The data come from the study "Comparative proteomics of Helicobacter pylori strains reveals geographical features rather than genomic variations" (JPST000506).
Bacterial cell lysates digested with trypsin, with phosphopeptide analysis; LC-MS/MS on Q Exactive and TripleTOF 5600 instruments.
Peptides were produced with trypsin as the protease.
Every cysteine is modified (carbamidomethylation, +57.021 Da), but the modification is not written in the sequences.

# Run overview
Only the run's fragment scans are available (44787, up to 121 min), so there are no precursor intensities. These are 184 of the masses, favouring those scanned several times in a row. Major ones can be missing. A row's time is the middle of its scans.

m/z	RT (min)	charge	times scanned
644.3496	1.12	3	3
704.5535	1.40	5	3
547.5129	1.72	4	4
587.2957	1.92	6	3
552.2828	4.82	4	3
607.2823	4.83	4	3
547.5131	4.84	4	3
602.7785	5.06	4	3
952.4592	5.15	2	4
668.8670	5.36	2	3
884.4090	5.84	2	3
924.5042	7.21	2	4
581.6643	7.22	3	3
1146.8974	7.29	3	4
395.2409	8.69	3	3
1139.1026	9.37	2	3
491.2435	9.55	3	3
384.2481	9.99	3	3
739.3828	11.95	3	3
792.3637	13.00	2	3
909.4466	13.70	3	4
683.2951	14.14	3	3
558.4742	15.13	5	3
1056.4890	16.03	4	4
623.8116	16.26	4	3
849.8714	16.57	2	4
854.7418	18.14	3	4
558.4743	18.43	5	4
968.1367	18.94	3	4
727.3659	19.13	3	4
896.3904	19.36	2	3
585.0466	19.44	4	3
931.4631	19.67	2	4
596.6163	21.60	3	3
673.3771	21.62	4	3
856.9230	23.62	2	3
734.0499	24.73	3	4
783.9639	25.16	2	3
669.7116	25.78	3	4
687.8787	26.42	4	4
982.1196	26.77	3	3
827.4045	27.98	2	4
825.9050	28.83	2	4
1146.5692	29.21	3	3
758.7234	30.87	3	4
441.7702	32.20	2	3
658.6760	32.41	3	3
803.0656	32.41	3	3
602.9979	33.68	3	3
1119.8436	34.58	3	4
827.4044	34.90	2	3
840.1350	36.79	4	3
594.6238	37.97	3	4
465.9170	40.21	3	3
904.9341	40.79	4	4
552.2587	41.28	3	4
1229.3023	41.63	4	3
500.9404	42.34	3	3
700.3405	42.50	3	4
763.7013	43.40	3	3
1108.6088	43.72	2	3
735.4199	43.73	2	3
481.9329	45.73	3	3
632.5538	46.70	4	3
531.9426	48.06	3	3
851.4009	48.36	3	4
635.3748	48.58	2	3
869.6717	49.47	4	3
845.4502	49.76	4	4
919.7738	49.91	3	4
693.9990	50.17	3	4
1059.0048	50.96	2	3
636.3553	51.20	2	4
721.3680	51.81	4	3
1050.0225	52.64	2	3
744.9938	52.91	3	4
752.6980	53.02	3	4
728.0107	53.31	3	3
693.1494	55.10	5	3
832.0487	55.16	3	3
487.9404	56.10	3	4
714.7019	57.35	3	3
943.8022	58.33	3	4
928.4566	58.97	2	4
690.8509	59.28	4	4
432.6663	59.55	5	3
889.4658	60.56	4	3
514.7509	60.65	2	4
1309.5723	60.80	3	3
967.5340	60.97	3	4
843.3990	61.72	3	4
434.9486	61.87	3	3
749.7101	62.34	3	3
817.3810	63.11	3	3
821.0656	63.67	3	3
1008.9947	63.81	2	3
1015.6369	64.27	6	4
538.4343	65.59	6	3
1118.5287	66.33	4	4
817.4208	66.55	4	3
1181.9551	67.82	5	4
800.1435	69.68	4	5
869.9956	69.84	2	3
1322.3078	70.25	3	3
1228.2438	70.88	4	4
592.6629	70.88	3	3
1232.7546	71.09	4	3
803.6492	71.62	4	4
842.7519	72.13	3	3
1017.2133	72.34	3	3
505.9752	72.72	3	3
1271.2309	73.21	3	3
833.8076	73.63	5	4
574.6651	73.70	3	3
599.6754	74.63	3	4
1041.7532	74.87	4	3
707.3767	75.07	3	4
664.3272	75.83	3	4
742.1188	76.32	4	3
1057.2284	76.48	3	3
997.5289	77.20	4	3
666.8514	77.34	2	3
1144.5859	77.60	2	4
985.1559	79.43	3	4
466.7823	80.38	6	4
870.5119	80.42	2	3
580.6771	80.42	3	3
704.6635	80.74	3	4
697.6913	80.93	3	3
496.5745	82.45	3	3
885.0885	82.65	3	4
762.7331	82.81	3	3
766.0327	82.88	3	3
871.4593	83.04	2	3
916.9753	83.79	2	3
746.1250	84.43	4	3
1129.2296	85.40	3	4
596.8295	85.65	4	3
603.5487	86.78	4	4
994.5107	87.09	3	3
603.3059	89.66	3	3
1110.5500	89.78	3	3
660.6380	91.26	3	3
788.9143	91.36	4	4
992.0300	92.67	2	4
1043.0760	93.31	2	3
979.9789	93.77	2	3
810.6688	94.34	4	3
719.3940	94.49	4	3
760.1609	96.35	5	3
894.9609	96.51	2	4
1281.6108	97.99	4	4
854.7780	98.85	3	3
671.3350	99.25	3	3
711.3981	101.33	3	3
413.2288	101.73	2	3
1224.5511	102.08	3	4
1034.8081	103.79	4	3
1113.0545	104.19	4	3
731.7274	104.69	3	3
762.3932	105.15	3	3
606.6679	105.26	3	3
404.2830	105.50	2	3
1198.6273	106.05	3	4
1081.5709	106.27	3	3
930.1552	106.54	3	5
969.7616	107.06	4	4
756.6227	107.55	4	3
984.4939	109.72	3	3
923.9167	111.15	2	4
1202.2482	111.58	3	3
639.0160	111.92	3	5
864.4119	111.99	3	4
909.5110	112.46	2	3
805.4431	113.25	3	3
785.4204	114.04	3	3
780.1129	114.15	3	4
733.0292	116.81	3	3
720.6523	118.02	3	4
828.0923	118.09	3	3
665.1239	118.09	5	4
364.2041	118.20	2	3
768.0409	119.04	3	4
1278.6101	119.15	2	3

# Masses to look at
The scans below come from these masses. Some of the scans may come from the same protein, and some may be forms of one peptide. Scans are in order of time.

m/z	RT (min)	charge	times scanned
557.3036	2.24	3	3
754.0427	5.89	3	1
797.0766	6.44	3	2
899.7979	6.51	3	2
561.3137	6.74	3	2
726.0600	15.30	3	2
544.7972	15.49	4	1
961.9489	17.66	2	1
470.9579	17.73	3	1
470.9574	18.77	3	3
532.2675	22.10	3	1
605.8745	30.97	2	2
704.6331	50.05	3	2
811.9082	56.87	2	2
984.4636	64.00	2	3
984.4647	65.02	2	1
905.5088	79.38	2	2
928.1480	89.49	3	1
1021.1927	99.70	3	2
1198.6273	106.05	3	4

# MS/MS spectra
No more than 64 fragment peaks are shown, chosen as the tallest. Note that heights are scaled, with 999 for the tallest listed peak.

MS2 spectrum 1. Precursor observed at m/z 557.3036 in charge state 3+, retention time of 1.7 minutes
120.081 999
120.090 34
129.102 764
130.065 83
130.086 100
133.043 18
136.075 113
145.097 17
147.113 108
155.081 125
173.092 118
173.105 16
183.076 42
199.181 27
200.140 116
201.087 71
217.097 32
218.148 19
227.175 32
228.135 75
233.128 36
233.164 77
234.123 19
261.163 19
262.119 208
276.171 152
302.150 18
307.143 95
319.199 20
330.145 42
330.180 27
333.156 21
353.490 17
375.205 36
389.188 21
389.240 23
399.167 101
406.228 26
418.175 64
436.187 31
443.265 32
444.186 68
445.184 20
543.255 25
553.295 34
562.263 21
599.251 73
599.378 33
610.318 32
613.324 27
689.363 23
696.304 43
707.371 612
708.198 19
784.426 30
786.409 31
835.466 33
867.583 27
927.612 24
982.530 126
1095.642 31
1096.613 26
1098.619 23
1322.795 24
Ranked matches:
1. EAFNLIFKPGFSTAK | near certain
Protein: Sensor histidine kinase CheAY (cheAY, O25153)
Peaks accounted for: 120.08 [immonium F], 129.10 [y1-H2O], 707.37 [y7], 262.12 [int FN], 276.17 [int FK], 982.53 [y9], 155.08 [int PG], 173.09 [a2], 200.14 [y2-H2O], 147.11 [y1], 130.09 [y1-NH3], 228.14 [int NL], 201.09 [b2], 444.19 [b4-H2O], 183.08 [b2-H2O], 330.15 [b3-H2O], 375.21 [int FNL], 553.30 [y5], 835.47 [y8], 227.18 [int LI], 610.32 [y6], 199.18 [int LI-CO], 406.23 [y4], 689.36 [y7-H2O], 333.16 [int AFN], 319.20 [y3], 218.15 [y2], 234.12 [int FN-CO], 302.15 [int PGF]

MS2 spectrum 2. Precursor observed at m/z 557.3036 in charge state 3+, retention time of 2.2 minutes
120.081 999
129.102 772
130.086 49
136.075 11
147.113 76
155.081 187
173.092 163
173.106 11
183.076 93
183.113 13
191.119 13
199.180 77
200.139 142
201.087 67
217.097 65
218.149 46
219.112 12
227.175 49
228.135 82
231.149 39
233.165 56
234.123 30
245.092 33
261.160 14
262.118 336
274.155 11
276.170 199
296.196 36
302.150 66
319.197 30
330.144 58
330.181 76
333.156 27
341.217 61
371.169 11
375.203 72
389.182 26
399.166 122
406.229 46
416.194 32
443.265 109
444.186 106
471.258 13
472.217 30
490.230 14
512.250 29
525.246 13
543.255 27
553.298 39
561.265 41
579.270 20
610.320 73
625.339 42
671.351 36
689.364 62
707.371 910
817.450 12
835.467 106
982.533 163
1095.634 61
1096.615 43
The same precursor as scan 1. Shared peaks include that scan's y2, y3, y4, y5, y6, y7, y8 and y9.
Ranked matches:
1. EAFNLIFKPGFSTAK | near certain
Protein: Sensor histidine kinase CheAY (cheAY, O25153)
Peaks accounted for: 120.08 [immonium F], 707.37 [y7], 129.10 [y1-H2O], 262.12 [int FN], 276.17 [int FK], 155.08 [int PG], 982.53 [y9], 173.09 [a2], 200.14 [y2-H2O], 444.19 [b4-H2O], 835.47 [y8], 183.08 [b2-H2O], 228.14 [int NL], 199.18 [int LI-CO], 147.11 [y1], 610.32 [y6], 375.20 [int FNL], 201.09 [b2], 302.15 [int PGF], 689.36 [y7-H2O], 341.22 [int NLI], 330.14 [b3-H2O], 233.17 [int IF-CO], 130.09 [y1-NH3], 227.18 [int LI], 218.15 [y2], 406.23 [y4], 561.27 [int PGFSTA], 553.30 [y5], 234.12 [int FN-CO], 319.20 [y3], 333.16 [int AFN], 389.18 [int PGFS], 261.16 [int IF], 490.23 [int PGFST], 191.12 [int AF-CO], 817.45 [y8-H2O], 219.11 [int AF]

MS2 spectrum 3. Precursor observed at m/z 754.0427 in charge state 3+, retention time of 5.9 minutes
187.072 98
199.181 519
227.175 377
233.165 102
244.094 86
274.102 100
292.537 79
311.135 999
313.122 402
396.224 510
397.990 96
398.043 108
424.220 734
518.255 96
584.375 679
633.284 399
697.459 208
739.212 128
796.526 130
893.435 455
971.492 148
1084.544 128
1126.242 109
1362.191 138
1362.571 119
Ranked matches: not identified

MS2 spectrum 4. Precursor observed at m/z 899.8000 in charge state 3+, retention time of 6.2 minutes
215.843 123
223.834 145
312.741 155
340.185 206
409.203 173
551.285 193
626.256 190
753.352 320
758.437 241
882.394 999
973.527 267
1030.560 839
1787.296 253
Ranked matches:
1. HALSQTDEPIESVFIGGGTPNTLSVK | toss-up
Protein: Heme chaperone HemW (C2842_06365, A0AAN1JYY6), if the peptide is right
Peaks accounted for: 882.39 [b8], 1030.56 [y11], 753.35 [b7], 973.53 [y10], 758.44 [y7], 340.19 [int EPI]

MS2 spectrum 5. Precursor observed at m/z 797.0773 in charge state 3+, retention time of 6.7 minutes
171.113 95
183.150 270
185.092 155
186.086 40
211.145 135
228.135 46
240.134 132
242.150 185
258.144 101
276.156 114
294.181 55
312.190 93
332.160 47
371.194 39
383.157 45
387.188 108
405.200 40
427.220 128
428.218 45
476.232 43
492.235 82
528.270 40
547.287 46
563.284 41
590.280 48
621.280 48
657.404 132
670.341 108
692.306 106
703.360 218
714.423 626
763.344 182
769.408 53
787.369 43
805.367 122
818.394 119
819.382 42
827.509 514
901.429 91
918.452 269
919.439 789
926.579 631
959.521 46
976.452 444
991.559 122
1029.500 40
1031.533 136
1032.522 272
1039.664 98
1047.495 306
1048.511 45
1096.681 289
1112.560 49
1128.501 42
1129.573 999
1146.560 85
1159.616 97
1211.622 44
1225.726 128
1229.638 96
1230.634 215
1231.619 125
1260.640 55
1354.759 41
Ranked matches:
1. SPFSKEEILQTPLTN[+0.9840]LNAEEK | near certain
Protein: Arginine--tRNA ligase (argS, A0ABD7CB66)
Peaks accounted for: 1129.57 [y10], 919.44 [y8], 1032.52 [y9], 183.15 [int PL-CO], 918.45 [b8], 703.36 [y6], 1230.63 [y11], 242.15 [int LQ], 185.09 [b2], 1031.53 [b9], 211.15 [int PL], 427.22 [int PLTN[+0.9840]], 805.37 [b7], 818.39 [y7], 276.16 [y2], 387.19 [y3-H2O], 670.34 [b12-H2O++], 258.14 [y2-H2O], 1159.62 [b10], 312.19 [int TPL], 901.43 [b8-NH3], 294.18 [int TPL-H2O], 1260.64 [b11], 1112.56 [y10-NH3], 590.28 [y5], 332.16 [b3], 228.14 [int LN], 547.29 [b5], 1048.51 [b19-H2O++], 787.37 [b7-H2O], 476.23 [y4], 405.20 [y3], 186.09 [int NA]

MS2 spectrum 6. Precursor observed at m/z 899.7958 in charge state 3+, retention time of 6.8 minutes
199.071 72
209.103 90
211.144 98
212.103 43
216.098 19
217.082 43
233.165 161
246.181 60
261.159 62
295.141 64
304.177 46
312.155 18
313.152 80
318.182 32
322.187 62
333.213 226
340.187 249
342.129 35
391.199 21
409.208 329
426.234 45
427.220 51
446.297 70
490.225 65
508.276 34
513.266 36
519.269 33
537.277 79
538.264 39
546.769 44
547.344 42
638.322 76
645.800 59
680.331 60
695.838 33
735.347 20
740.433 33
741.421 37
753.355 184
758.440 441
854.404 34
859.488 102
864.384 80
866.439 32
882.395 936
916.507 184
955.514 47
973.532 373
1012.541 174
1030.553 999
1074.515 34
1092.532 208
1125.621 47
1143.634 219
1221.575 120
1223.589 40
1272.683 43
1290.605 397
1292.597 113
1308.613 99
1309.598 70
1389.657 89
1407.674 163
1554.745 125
Ranked matches:
1. HALSQTDEPIESVFIGGGTPNTLSVK | near certain
Protein: Heme chaperone HemW (C2842_06365, A0AAN1JYY6)
Peaks accounted for: 1030.55 [y11], 882.40 [b8], 758.44 [y7], 1290.61 [b12-H2O], 973.53 [y10], 340.19 [int EPI], 333.21 [y3], 1143.63 [y12], 1092.53 [b10], 916.51 [y9], 753.36 [b7], 1012.54 [y11-H2O], 1407.67 [b13], 233.17 [int FI-CO], 1554.75 [b14], 1221.58 [b11], 859.49 [y8], 1308.61 [b12], 211.14 [int PI], 209.10 [b2], 1389.66 [b13-H2O], 313.15 [int TPN], 864.38 [b8-H2O], 537.28 [b5], 638.32 [b6], 199.07 [int TD-H2O], 446.30 [y4], 490.23 [b9++], 295.14 [int TPN-H2O], 261.16 [int FI], 322.19 [b3], 246.18 [y2], 645.80 [b12-H2O++], 427.22 [int PIES], 955.51 [y10-H2O], 1125.62 [y12-H2O], 304.18 [b3-H2O], 426.23 [int PNTL], 546.77 [b10++], 217.08 [int TD], 1272.68 [y13-H2O], 212.10 [int PN], 547.34 [y5], 741.42 [y7-NH3], 513.27 [int PNTLS], 342.13 [int DEP], 1074.52 [b10-H2O], 854.40 [a8], 740.43 [y7-H2O], 519.27 [b5-H2O], 318.18 [int FIG], 735.35 [b7-H2O], 216.10 [int SQ]

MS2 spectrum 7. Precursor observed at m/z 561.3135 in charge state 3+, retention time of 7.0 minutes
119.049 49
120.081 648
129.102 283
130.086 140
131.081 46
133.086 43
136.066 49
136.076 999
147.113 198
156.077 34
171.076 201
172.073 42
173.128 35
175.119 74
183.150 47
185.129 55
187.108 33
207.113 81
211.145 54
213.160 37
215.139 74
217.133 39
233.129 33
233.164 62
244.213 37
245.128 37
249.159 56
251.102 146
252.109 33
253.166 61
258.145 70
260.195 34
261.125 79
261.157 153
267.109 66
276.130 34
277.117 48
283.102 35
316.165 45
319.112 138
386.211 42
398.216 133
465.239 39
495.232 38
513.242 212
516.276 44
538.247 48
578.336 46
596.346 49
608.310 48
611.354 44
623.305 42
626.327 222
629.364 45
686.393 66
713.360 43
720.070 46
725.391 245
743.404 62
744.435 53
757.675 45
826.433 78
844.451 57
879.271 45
Ranked matches:
1. LPFASLNTIVLNHDK | near certain
Protein: a variant or close relative of Plasminogen-binding protein PgbB (pgbB, O25534)
Peaks accounted for: 120.08 [immonium F], 129.10 [y1-H2O], 725.39 [y6], 626.33 [y5], 513.24 [y4], 147.11 [y1], 130.09 [y1-NH3], 826.43 [b8-H2O], 743.40 [b7], 844.45 [b8], 211.15 [b2], 608.31 [y5-H2O], 183.15 [a2], 316.17 [int PFA], 629.36 [b6], 611.35 [b6-H2O], 516.28 [b5], 495.23 [y4-H2O]

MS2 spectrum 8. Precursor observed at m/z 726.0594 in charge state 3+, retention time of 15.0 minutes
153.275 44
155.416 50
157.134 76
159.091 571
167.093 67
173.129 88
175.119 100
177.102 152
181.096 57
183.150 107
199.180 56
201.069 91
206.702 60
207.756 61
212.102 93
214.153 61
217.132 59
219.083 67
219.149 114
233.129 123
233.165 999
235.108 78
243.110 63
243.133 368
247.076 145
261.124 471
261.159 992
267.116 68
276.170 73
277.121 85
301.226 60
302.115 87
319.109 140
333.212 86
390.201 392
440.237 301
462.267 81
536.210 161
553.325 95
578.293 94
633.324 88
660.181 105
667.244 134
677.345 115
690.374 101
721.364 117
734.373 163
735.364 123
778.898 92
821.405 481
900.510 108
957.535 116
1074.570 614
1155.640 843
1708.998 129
Ranked matches:
1. IFLEFVSANPTGPLHIGHAR | very likely
Protein: Arginine--tRNA ligase (argS, A0ABD7CB66)
Peaks accounted for: 233.17 [a2], 261.16 [b2], 1155.64 [y11], 390.20 [int FLE], 440.24 [y4], 957.54 [y9], 900.51 [y8], 690.37 [y6], 175.12 [y1], 553.33 [y5]

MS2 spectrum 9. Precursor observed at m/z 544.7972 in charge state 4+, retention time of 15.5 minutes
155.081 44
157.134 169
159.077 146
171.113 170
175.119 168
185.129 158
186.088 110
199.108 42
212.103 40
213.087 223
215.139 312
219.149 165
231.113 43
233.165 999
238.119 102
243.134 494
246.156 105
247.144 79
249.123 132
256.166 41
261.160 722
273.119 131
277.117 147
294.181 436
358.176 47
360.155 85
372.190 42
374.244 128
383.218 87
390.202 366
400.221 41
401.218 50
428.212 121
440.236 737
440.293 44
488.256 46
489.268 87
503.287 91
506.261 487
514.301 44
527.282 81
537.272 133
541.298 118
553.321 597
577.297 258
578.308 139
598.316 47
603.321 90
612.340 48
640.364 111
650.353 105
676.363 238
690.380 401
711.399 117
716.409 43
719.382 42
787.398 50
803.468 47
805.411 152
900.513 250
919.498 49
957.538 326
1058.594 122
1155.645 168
The same neutral mass as scan 8, at another charge and at about the same time. Shared peaks include scan 8's b2, y1, y4, y5, y6, y8, y9 and y11.
Ranked matches:
1. IFLEFVSANPTGPLHIGHAR | near certain
Protein: Arginine--tRNA ligase (argS, A0ABD7CB66)
Peaks accounted for: 233.17 [a2], 440.24 [y4], 261.16 [b2], 553.32 [y5], 243.13 [int LE], 690.38 [y6], 390.20 [int FLE], 957.54 [y9], 215.14 [int LE-CO], 900.51 [y8], 171.11 [int IG], 1155.65 [y11], 175.12 [y1], 219.15 [int FV-CO], 277.12 [int EF], 159.08 [int SA], 537.27 [int FLEF], 249.12 [int EF-CO], 273.12 [int SAN], 374.24 [b3], 1058.59 [y10], 186.09 [int AN], 650.35 [b5], 246.16 [y2], 503.29 [b4], 603.32 [int PTGPLH], 489.27 [int LEFV], 383.22 [y3], 247.14 [int FV], 803.47 [y7], 155.08 [int GP], 199.11 [int PT], 372.19 [int VSAN], 212.10 [int NP]
Probably co-isolated: IAAEGVVALEVAPDFK (3+), giving 185.13 [b2], 256.17 [b3], 294.18 [y2], 506.26 [y4], 541.30 [b6], 577.30 [y5], 640.36 [b7], 676.36 [y6], 711.40 [b8], 805.41 [y7]

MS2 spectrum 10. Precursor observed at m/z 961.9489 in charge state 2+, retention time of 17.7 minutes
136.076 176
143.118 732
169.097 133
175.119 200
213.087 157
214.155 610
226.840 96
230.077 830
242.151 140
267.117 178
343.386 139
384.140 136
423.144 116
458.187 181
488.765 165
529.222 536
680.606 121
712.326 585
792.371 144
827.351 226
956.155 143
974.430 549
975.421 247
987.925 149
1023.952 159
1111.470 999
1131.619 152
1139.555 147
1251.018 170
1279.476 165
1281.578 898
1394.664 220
Ranked matches:
1. DNLDALGIHFDSYASER | near certain
Protein: Arginine--tRNA ligase (argS, A0ABD7CB66)
Peaks accounted for: 1111.47 [y9], 1281.58 [y11], 230.08 [b2], 712.33 [y6], 974.43 [y8], 529.22 [b5], 827.35 [y7], 1394.66 [y12], 175.12 [y1], 458.19 [b4], 136.08 [immonium Y], 242.15 [int ALG]

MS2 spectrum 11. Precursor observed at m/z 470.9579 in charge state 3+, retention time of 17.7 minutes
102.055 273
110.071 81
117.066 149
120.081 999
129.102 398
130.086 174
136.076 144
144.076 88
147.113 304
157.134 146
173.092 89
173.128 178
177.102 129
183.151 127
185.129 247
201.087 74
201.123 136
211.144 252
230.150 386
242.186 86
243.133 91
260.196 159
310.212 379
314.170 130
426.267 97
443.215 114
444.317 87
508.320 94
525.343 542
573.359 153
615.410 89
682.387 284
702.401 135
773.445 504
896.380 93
Ranked matches:
1. KSPLVIAEELALK | near certain
Protein: Arginine--tRNA ligase (argS, A0ABD7CB66)
Peaks accounted for: 525.34 [b5], 773.45 [y7], 129.10 [y1-H2O], 310.21 [int PLV], 147.11 [y1], 102.06 [immonium E], 130.09 [y1-NH3], 260.20 [y2], 573.36 [y5], 702.40 [y6], 314.17 [int IAE], 443.22 [int IAEE], 426.27 [b4], 444.32 [y4], 242.19 [y2-H2O]

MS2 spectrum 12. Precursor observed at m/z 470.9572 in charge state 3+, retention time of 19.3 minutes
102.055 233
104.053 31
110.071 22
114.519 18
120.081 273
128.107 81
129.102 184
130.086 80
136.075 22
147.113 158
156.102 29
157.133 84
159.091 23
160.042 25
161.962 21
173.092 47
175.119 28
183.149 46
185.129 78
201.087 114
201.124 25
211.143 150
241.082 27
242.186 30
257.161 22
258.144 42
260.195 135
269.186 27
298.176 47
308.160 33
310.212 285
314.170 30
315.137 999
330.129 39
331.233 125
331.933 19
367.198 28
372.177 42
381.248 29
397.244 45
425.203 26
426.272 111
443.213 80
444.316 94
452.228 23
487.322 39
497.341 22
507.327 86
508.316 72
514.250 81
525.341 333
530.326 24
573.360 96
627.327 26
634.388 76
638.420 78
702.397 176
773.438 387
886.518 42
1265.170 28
Same precursor as scan 11, but 2 min later. Shared peaks include scan 11's b4, b5, y1, y2, y4, y5, y6 and y7.
Ranked matches:
1. KSPLVIAEELALK | near certain
Protein: Arginine--tRNA ligase (argS, A0ABD7CB66)
Peaks accounted for: 773.44 [y7], 525.34 [b5], 310.21 [int PLV], 102.06 [immonium E], 129.10 [y1-H2O], 702.40 [y6], 147.11 [y1], 260.20 [y2], 331.23 [y3], 426.27 [b4], 573.36 [y5], 444.32 [y4], 507.33 [b5-H2O], 130.09 [y1-NH3], 443.21 [int IAEE], 638.42 [b6], 508.32 [b5-NH3], 298.18 [int SPL], 397.24 [int SPLV], 886.52 [y8], 372.18 [int EEL], 330.13 [int AEE], 242.19 [y2-H2O], 314.17 [int IAE], 497.34 [a5]

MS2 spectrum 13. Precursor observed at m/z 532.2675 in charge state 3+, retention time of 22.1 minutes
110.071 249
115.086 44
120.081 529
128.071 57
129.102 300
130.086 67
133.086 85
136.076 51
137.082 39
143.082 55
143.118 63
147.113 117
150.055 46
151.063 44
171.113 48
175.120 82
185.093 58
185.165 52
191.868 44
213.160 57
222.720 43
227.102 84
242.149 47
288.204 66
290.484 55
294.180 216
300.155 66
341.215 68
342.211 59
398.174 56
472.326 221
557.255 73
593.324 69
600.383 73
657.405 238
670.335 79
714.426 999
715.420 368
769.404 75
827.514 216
Ranked matches: no confident match

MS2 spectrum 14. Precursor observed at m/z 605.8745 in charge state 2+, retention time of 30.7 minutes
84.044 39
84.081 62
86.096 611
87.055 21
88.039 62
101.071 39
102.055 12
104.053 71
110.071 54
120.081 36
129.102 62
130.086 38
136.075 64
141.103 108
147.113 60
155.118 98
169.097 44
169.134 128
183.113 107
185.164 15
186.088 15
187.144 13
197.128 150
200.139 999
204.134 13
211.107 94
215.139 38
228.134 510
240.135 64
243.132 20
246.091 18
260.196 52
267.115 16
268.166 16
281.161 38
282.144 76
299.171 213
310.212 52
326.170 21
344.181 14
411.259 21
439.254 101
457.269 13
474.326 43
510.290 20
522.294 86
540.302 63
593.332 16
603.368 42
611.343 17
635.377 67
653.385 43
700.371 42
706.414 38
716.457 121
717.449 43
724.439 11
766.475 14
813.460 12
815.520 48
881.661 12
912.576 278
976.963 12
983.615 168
Ranked matches:
1. NIAPVIETILK | near certain
Protein: a variant or close relative of Heme chaperone HemW (C2842_06365, A0AAN1JYY6)
Peaks accounted for: 200.14 [a2], 86.10 [immonium L/I], 228.13 [b2], 912.58 [y8], 299.17 [b3], 983.62 [y9], 197.13 [int PV], 169.13 [int PV-CO], 716.46 [y6], 141.10 [int AP-CO], 439.25 [int PVIE], 211.11 [b2-NH3], 282.14 [b3-NH3], 540.30 [int PVIET], 84.08 [immonium K-NH3], 129.10 [y1-H2O], 147.11 [y1], 310.21 [int PVI], 260.20 [y2], 815.52 [y7], 169.10 [int AP], 474.33 [y4], 653.39 [int PVIETI], 603.37 [y5], 84.04 [immonium E-H2O], 215.14 [int TI], 130.09 [y1-NH3], 281.16 [b3-H2O], 87.06 [a1], 326.17 [int IET-H2O], 243.13 [int IE], 268.17 [int APV], 344.18 [int IET], 457.27 [int IETI], 187.14 [int TI-CO], 102.06 [immonium E]

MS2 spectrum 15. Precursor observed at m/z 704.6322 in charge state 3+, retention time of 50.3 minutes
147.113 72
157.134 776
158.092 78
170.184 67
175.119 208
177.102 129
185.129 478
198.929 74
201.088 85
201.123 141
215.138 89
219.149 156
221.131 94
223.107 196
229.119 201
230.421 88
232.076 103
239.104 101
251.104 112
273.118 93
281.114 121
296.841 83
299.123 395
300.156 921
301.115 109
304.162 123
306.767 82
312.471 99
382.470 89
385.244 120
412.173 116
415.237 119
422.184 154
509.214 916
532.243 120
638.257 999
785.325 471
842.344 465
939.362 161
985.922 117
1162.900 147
Ranked matches:
1. ALDLFSYACDNGFESSCR | very likely
Protein: Beta-lactamase (HG562_03760, A0AAE7P6S6)
Peaks accounted for: 638.26 [y5], 300.16 [b3], 509.21 [y4], 157.13 [a2], 185.13 [b2], 785.33 [y6], 842.34 [y7], 175.12 [y1], 229.12 [int LD], 223.11 [int SY-CO], 939.36 [y8-NH3], 422.18 [y3], 201.12 [int LD-CO], 251.10 [int SY], 232.08 [int AC], 158.09 [y1-NH3]

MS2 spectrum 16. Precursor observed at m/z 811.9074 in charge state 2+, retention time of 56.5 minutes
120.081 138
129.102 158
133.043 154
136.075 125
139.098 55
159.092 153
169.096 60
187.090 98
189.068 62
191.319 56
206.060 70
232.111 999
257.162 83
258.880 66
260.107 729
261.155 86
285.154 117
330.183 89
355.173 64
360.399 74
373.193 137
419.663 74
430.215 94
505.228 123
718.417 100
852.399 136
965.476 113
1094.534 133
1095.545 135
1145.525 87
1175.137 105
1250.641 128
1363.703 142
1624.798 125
Ranked matches:
1. CVLGVELSFLDENK | toss-up
2. CVLGVEISFLDENK | toss-up
Protein: Heme chaperone HemW (C2842_06365, A0AAN1JYY6)
Peaks accounted for (best match): 232.11 [a2], 260.11 [b2], 129.10 [y1-H2O], 133.04 [a1], 1363.70 [y12], 120.08 [immonium F], 373.19 [b3], 852.40 [y7], 1095.55 [y9 isotope], 1094.53 [y9], 1250.64 [y11], 505.23 [y4], 965.48 [y8], 430.22 [b4], 261.16 [y2], 355.17 [b3-H2O]

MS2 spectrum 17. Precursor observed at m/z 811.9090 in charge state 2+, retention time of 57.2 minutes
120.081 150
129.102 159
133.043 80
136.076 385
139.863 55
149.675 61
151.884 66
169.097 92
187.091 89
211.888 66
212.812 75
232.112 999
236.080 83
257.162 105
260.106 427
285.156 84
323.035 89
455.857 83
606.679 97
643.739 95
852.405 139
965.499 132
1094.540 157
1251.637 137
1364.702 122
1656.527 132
Ranked matches:
1. CVLGVELSFLDENK | toss-up
2. CVLGVEISFLDENK | long shot
Protein: Heme chaperone HemW (C2842_06365, A0AAN1JYY6)
Peaks accounted for (best match): 232.11 [a2], 260.11 [b2], 129.10 [y1-H2O], 1094.54 [y9], 120.08 [immonium F], 852.41 [y7], 965.50 [y8], 133.04 [a1]

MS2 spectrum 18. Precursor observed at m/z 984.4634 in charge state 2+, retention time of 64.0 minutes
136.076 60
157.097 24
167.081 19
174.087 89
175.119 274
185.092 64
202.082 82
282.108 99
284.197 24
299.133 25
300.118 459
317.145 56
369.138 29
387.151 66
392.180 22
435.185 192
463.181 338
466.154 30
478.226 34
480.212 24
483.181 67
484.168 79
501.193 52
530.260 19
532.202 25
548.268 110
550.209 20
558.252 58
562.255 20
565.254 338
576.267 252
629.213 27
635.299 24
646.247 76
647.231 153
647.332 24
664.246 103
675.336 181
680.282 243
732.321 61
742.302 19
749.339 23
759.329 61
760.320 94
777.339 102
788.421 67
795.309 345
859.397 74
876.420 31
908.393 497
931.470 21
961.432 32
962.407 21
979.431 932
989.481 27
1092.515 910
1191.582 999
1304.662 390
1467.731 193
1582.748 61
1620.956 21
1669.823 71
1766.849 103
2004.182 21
Ranked matches:
1. NSPSDYIVLAIDDSSTDR | near certain
Protein: Sensor histidine kinase CheAY (cheAY, O25153)
Peaks accounted for: 1191.58 [y11], 979.43 [y9], 1092.52 [y10], 908.39 [y8], 300.12 [int PSD], 1304.66 [y12], 795.31 [y7], 565.25 [y5], 463.18 [int PSDY], 175.12 [y1], 576.27 [int PSDYI], 680.28 [y6], 1467.73 [y13], 675.34 [int PSDYIV], 647.23 [b6-NH3], 1766.85 [y16], 777.34 [b7], 282.11 [b3-NH3], 760.32 [b7-NH3], 174.09 [a2], 202.08 [b2], 484.17 [b5-NH3], 646.25 [b6-H2O], 483.18 [b5-H2O], 387.15 [int SPSD], 185.09 [int SP], 759.33 [b7-H2O], 1582.75 [y14], 136.08 [immonium Y], 501.19 [b5], 478.23 [y4], 369.14 [b4-NH3], 989.48 [b9], 299.13 [b3], 157.10 [int SP-CO], 284.20 [int VLA], 749.34 [a7], 392.18 [int DYI], 962.41 [y9-NH3], 167.08 [int SP-H2O]

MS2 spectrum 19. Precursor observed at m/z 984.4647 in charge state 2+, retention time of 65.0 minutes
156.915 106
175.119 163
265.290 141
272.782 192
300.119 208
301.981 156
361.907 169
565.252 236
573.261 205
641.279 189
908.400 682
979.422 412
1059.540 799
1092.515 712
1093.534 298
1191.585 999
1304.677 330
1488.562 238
The same precursor as scan 18. The peaks in common include that scan's y1, y5, y8, y9, y10, y11 and y12.
Ranked matches:
1. NSPSDYIVLAIDDSSTDR | very likely
Protein: Sensor histidine kinase CheAY (cheAY, O25153)
Peaks accounted for: 1191.59 [y11], 1092.52 [y10], 908.40 [y8], 979.42 [y9], 1304.68 [y12], 565.25 [y5], 300.12 [int PSD], 175.12 [y1]

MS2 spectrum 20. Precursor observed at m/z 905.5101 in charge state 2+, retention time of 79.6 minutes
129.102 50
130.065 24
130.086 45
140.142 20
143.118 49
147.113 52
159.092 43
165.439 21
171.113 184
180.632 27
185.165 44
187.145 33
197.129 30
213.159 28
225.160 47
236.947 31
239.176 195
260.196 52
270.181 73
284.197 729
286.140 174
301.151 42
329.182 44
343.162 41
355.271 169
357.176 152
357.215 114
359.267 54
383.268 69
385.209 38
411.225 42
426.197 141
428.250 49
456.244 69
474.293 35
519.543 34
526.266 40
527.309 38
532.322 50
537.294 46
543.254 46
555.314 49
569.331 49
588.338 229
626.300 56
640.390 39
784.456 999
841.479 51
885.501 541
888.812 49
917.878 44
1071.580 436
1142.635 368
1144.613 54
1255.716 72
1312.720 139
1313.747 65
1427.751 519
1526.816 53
Ranked matches: not identified

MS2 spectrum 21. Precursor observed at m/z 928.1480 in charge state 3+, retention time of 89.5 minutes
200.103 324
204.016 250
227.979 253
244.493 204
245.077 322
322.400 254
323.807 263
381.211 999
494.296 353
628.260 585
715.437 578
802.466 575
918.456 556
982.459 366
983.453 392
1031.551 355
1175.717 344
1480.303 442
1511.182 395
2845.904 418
Ranked matches:
1. HFAYTLNALSMQAQQYISSPLTVAK | toss-up
Protein: Protein-L-isoaspartate O-methyltransferase (pcm, P56133), if the peptide is right
Peaks accounted for: 715.44 [y7], 802.47 [y8], 918.46 [b8], 982.46 [b17-NH3++], 1031.55 [b9]

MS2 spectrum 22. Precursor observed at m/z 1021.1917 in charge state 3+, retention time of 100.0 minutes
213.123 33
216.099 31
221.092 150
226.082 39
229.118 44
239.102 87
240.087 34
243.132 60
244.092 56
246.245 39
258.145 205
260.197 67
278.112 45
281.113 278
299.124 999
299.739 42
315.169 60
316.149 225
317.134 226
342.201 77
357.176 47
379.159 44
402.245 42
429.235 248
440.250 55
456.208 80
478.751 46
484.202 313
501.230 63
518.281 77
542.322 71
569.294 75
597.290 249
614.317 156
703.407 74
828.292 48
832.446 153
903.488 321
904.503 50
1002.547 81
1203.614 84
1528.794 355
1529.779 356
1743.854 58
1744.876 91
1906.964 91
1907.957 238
Ranked matches:
1. SGIENISIDLIYNTPLDNENSLKEELK | very likely
Protein: Heme chaperone HemW (C2842_06365, A0AAN1JYY6)
Peaks accounted for: 1528.79 [y13], 484.20 [b5-NH3], 597.29 [b6-NH3], 429.24 [int ISID], 316.15 [int SID], 258.15 [b3], 614.32 [b6], 1906.96 [y16], 1203.61 [y10], 518.28 [y4], 342.20 [int IDL], 260.20 [y2], 501.23 [b5], 315.17 [int NIS], 1743.85 [y15], 357.18 [int IEN], 379.16 [int YNT]

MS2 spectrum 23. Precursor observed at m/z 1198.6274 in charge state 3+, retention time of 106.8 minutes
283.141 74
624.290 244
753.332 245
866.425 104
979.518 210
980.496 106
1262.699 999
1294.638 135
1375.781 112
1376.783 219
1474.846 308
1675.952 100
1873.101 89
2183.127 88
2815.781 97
Ranked matches:
1. VCHQVELISNNPNASQQSIVIPLETFALSASVK | very likely
Protein: Plasminogen-binding protein PgbB (pgbB, O25534)
Peaks accounted for: 1262.70 [y12], 1474.85 [y14], 753.33 [b6], 624.29 [b5], 979.52 [b8], 1294.64 [b11], 1375.78 [y13], 866.43 [b7], 283.14 [int PNA]

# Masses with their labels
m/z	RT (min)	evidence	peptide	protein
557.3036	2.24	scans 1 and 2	EAFNLIFKPGFSTAK	cheAY
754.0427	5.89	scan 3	unlabelled	-
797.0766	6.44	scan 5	SPFSKEEILQTPLTN[+0.9840]LNAEEK	argS
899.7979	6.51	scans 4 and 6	HALSQTDEPIESVFIGGGTPNTLSVK	Heme chaperone HemW (A0AAN1JYY6)
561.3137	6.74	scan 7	LPFASLNTIVLNHDK	a variant or close relative of pgbB
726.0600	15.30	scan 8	IFLEFVSANPTGPLHIGHAR	argS
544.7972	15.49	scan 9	IFLEFVSANPTGPLHIGHAR	argS
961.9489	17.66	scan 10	DNLDALGIHFDSYASER	argS
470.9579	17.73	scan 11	KSPLVIAEELALK	argS
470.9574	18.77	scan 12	KSPLVIAEELALK	argS
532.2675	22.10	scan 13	unlabelled	-
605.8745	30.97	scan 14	NIAPVIETILK	a variant or close relative of Heme chaperone HemW (A0AAN1JYY6)
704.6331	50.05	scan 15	ALDLFSYACDNGFESSCR	Beta-lactamase (A0AAE7P6S6)
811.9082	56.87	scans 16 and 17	CVLGVELSFLDENK (I or L uncertain)	Heme chaperone HemW (A0AAN1JYY6)
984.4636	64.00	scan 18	NSPSDYIVLAIDDSSTDR	cheAY
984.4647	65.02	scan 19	NSPSDYIVLAIDDSSTDR	cheAY
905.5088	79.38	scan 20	unlabelled	-
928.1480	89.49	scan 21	HFAYTLNALSMQAQQYISSPLTVAK (uncertain)	pcm, if the peptide is right
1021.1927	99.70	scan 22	SGIENISIDLIYNTPLDNENSLKEELK	Heme chaperone HemW (A0AAN1JYY6)
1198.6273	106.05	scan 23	VCHQVELISNNPNASQQSIVIPLETFALSASVK	pgbB

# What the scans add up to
- Scans 1, 2, 18 and 19: 2 peptides of Sensor histidine kinase CheAY (cheAY, O25153). These scans cover residues 457-471 and 672-689 of its 803 residues.
- Scans 5, 8, 9, 10, 11 and 12: 4 peptides of Arginine--tRNA ligase (argS, A0ABD7CB66). These scans cover residues 44-56, 112-131, 236-252 and 437-457 of its 541 residues.
- Scans 6, 14, 16, 17 and 22: 4 peptides of Heme chaperone HemW (C2842_06365, A0AAN1JYY6) or of its close relatives. Scan 4 may belong here too.
- Scans 7 and 23: 2 peptides of Plasminogen-binding protein PgbB (pgbB, O25534) or of its close relatives.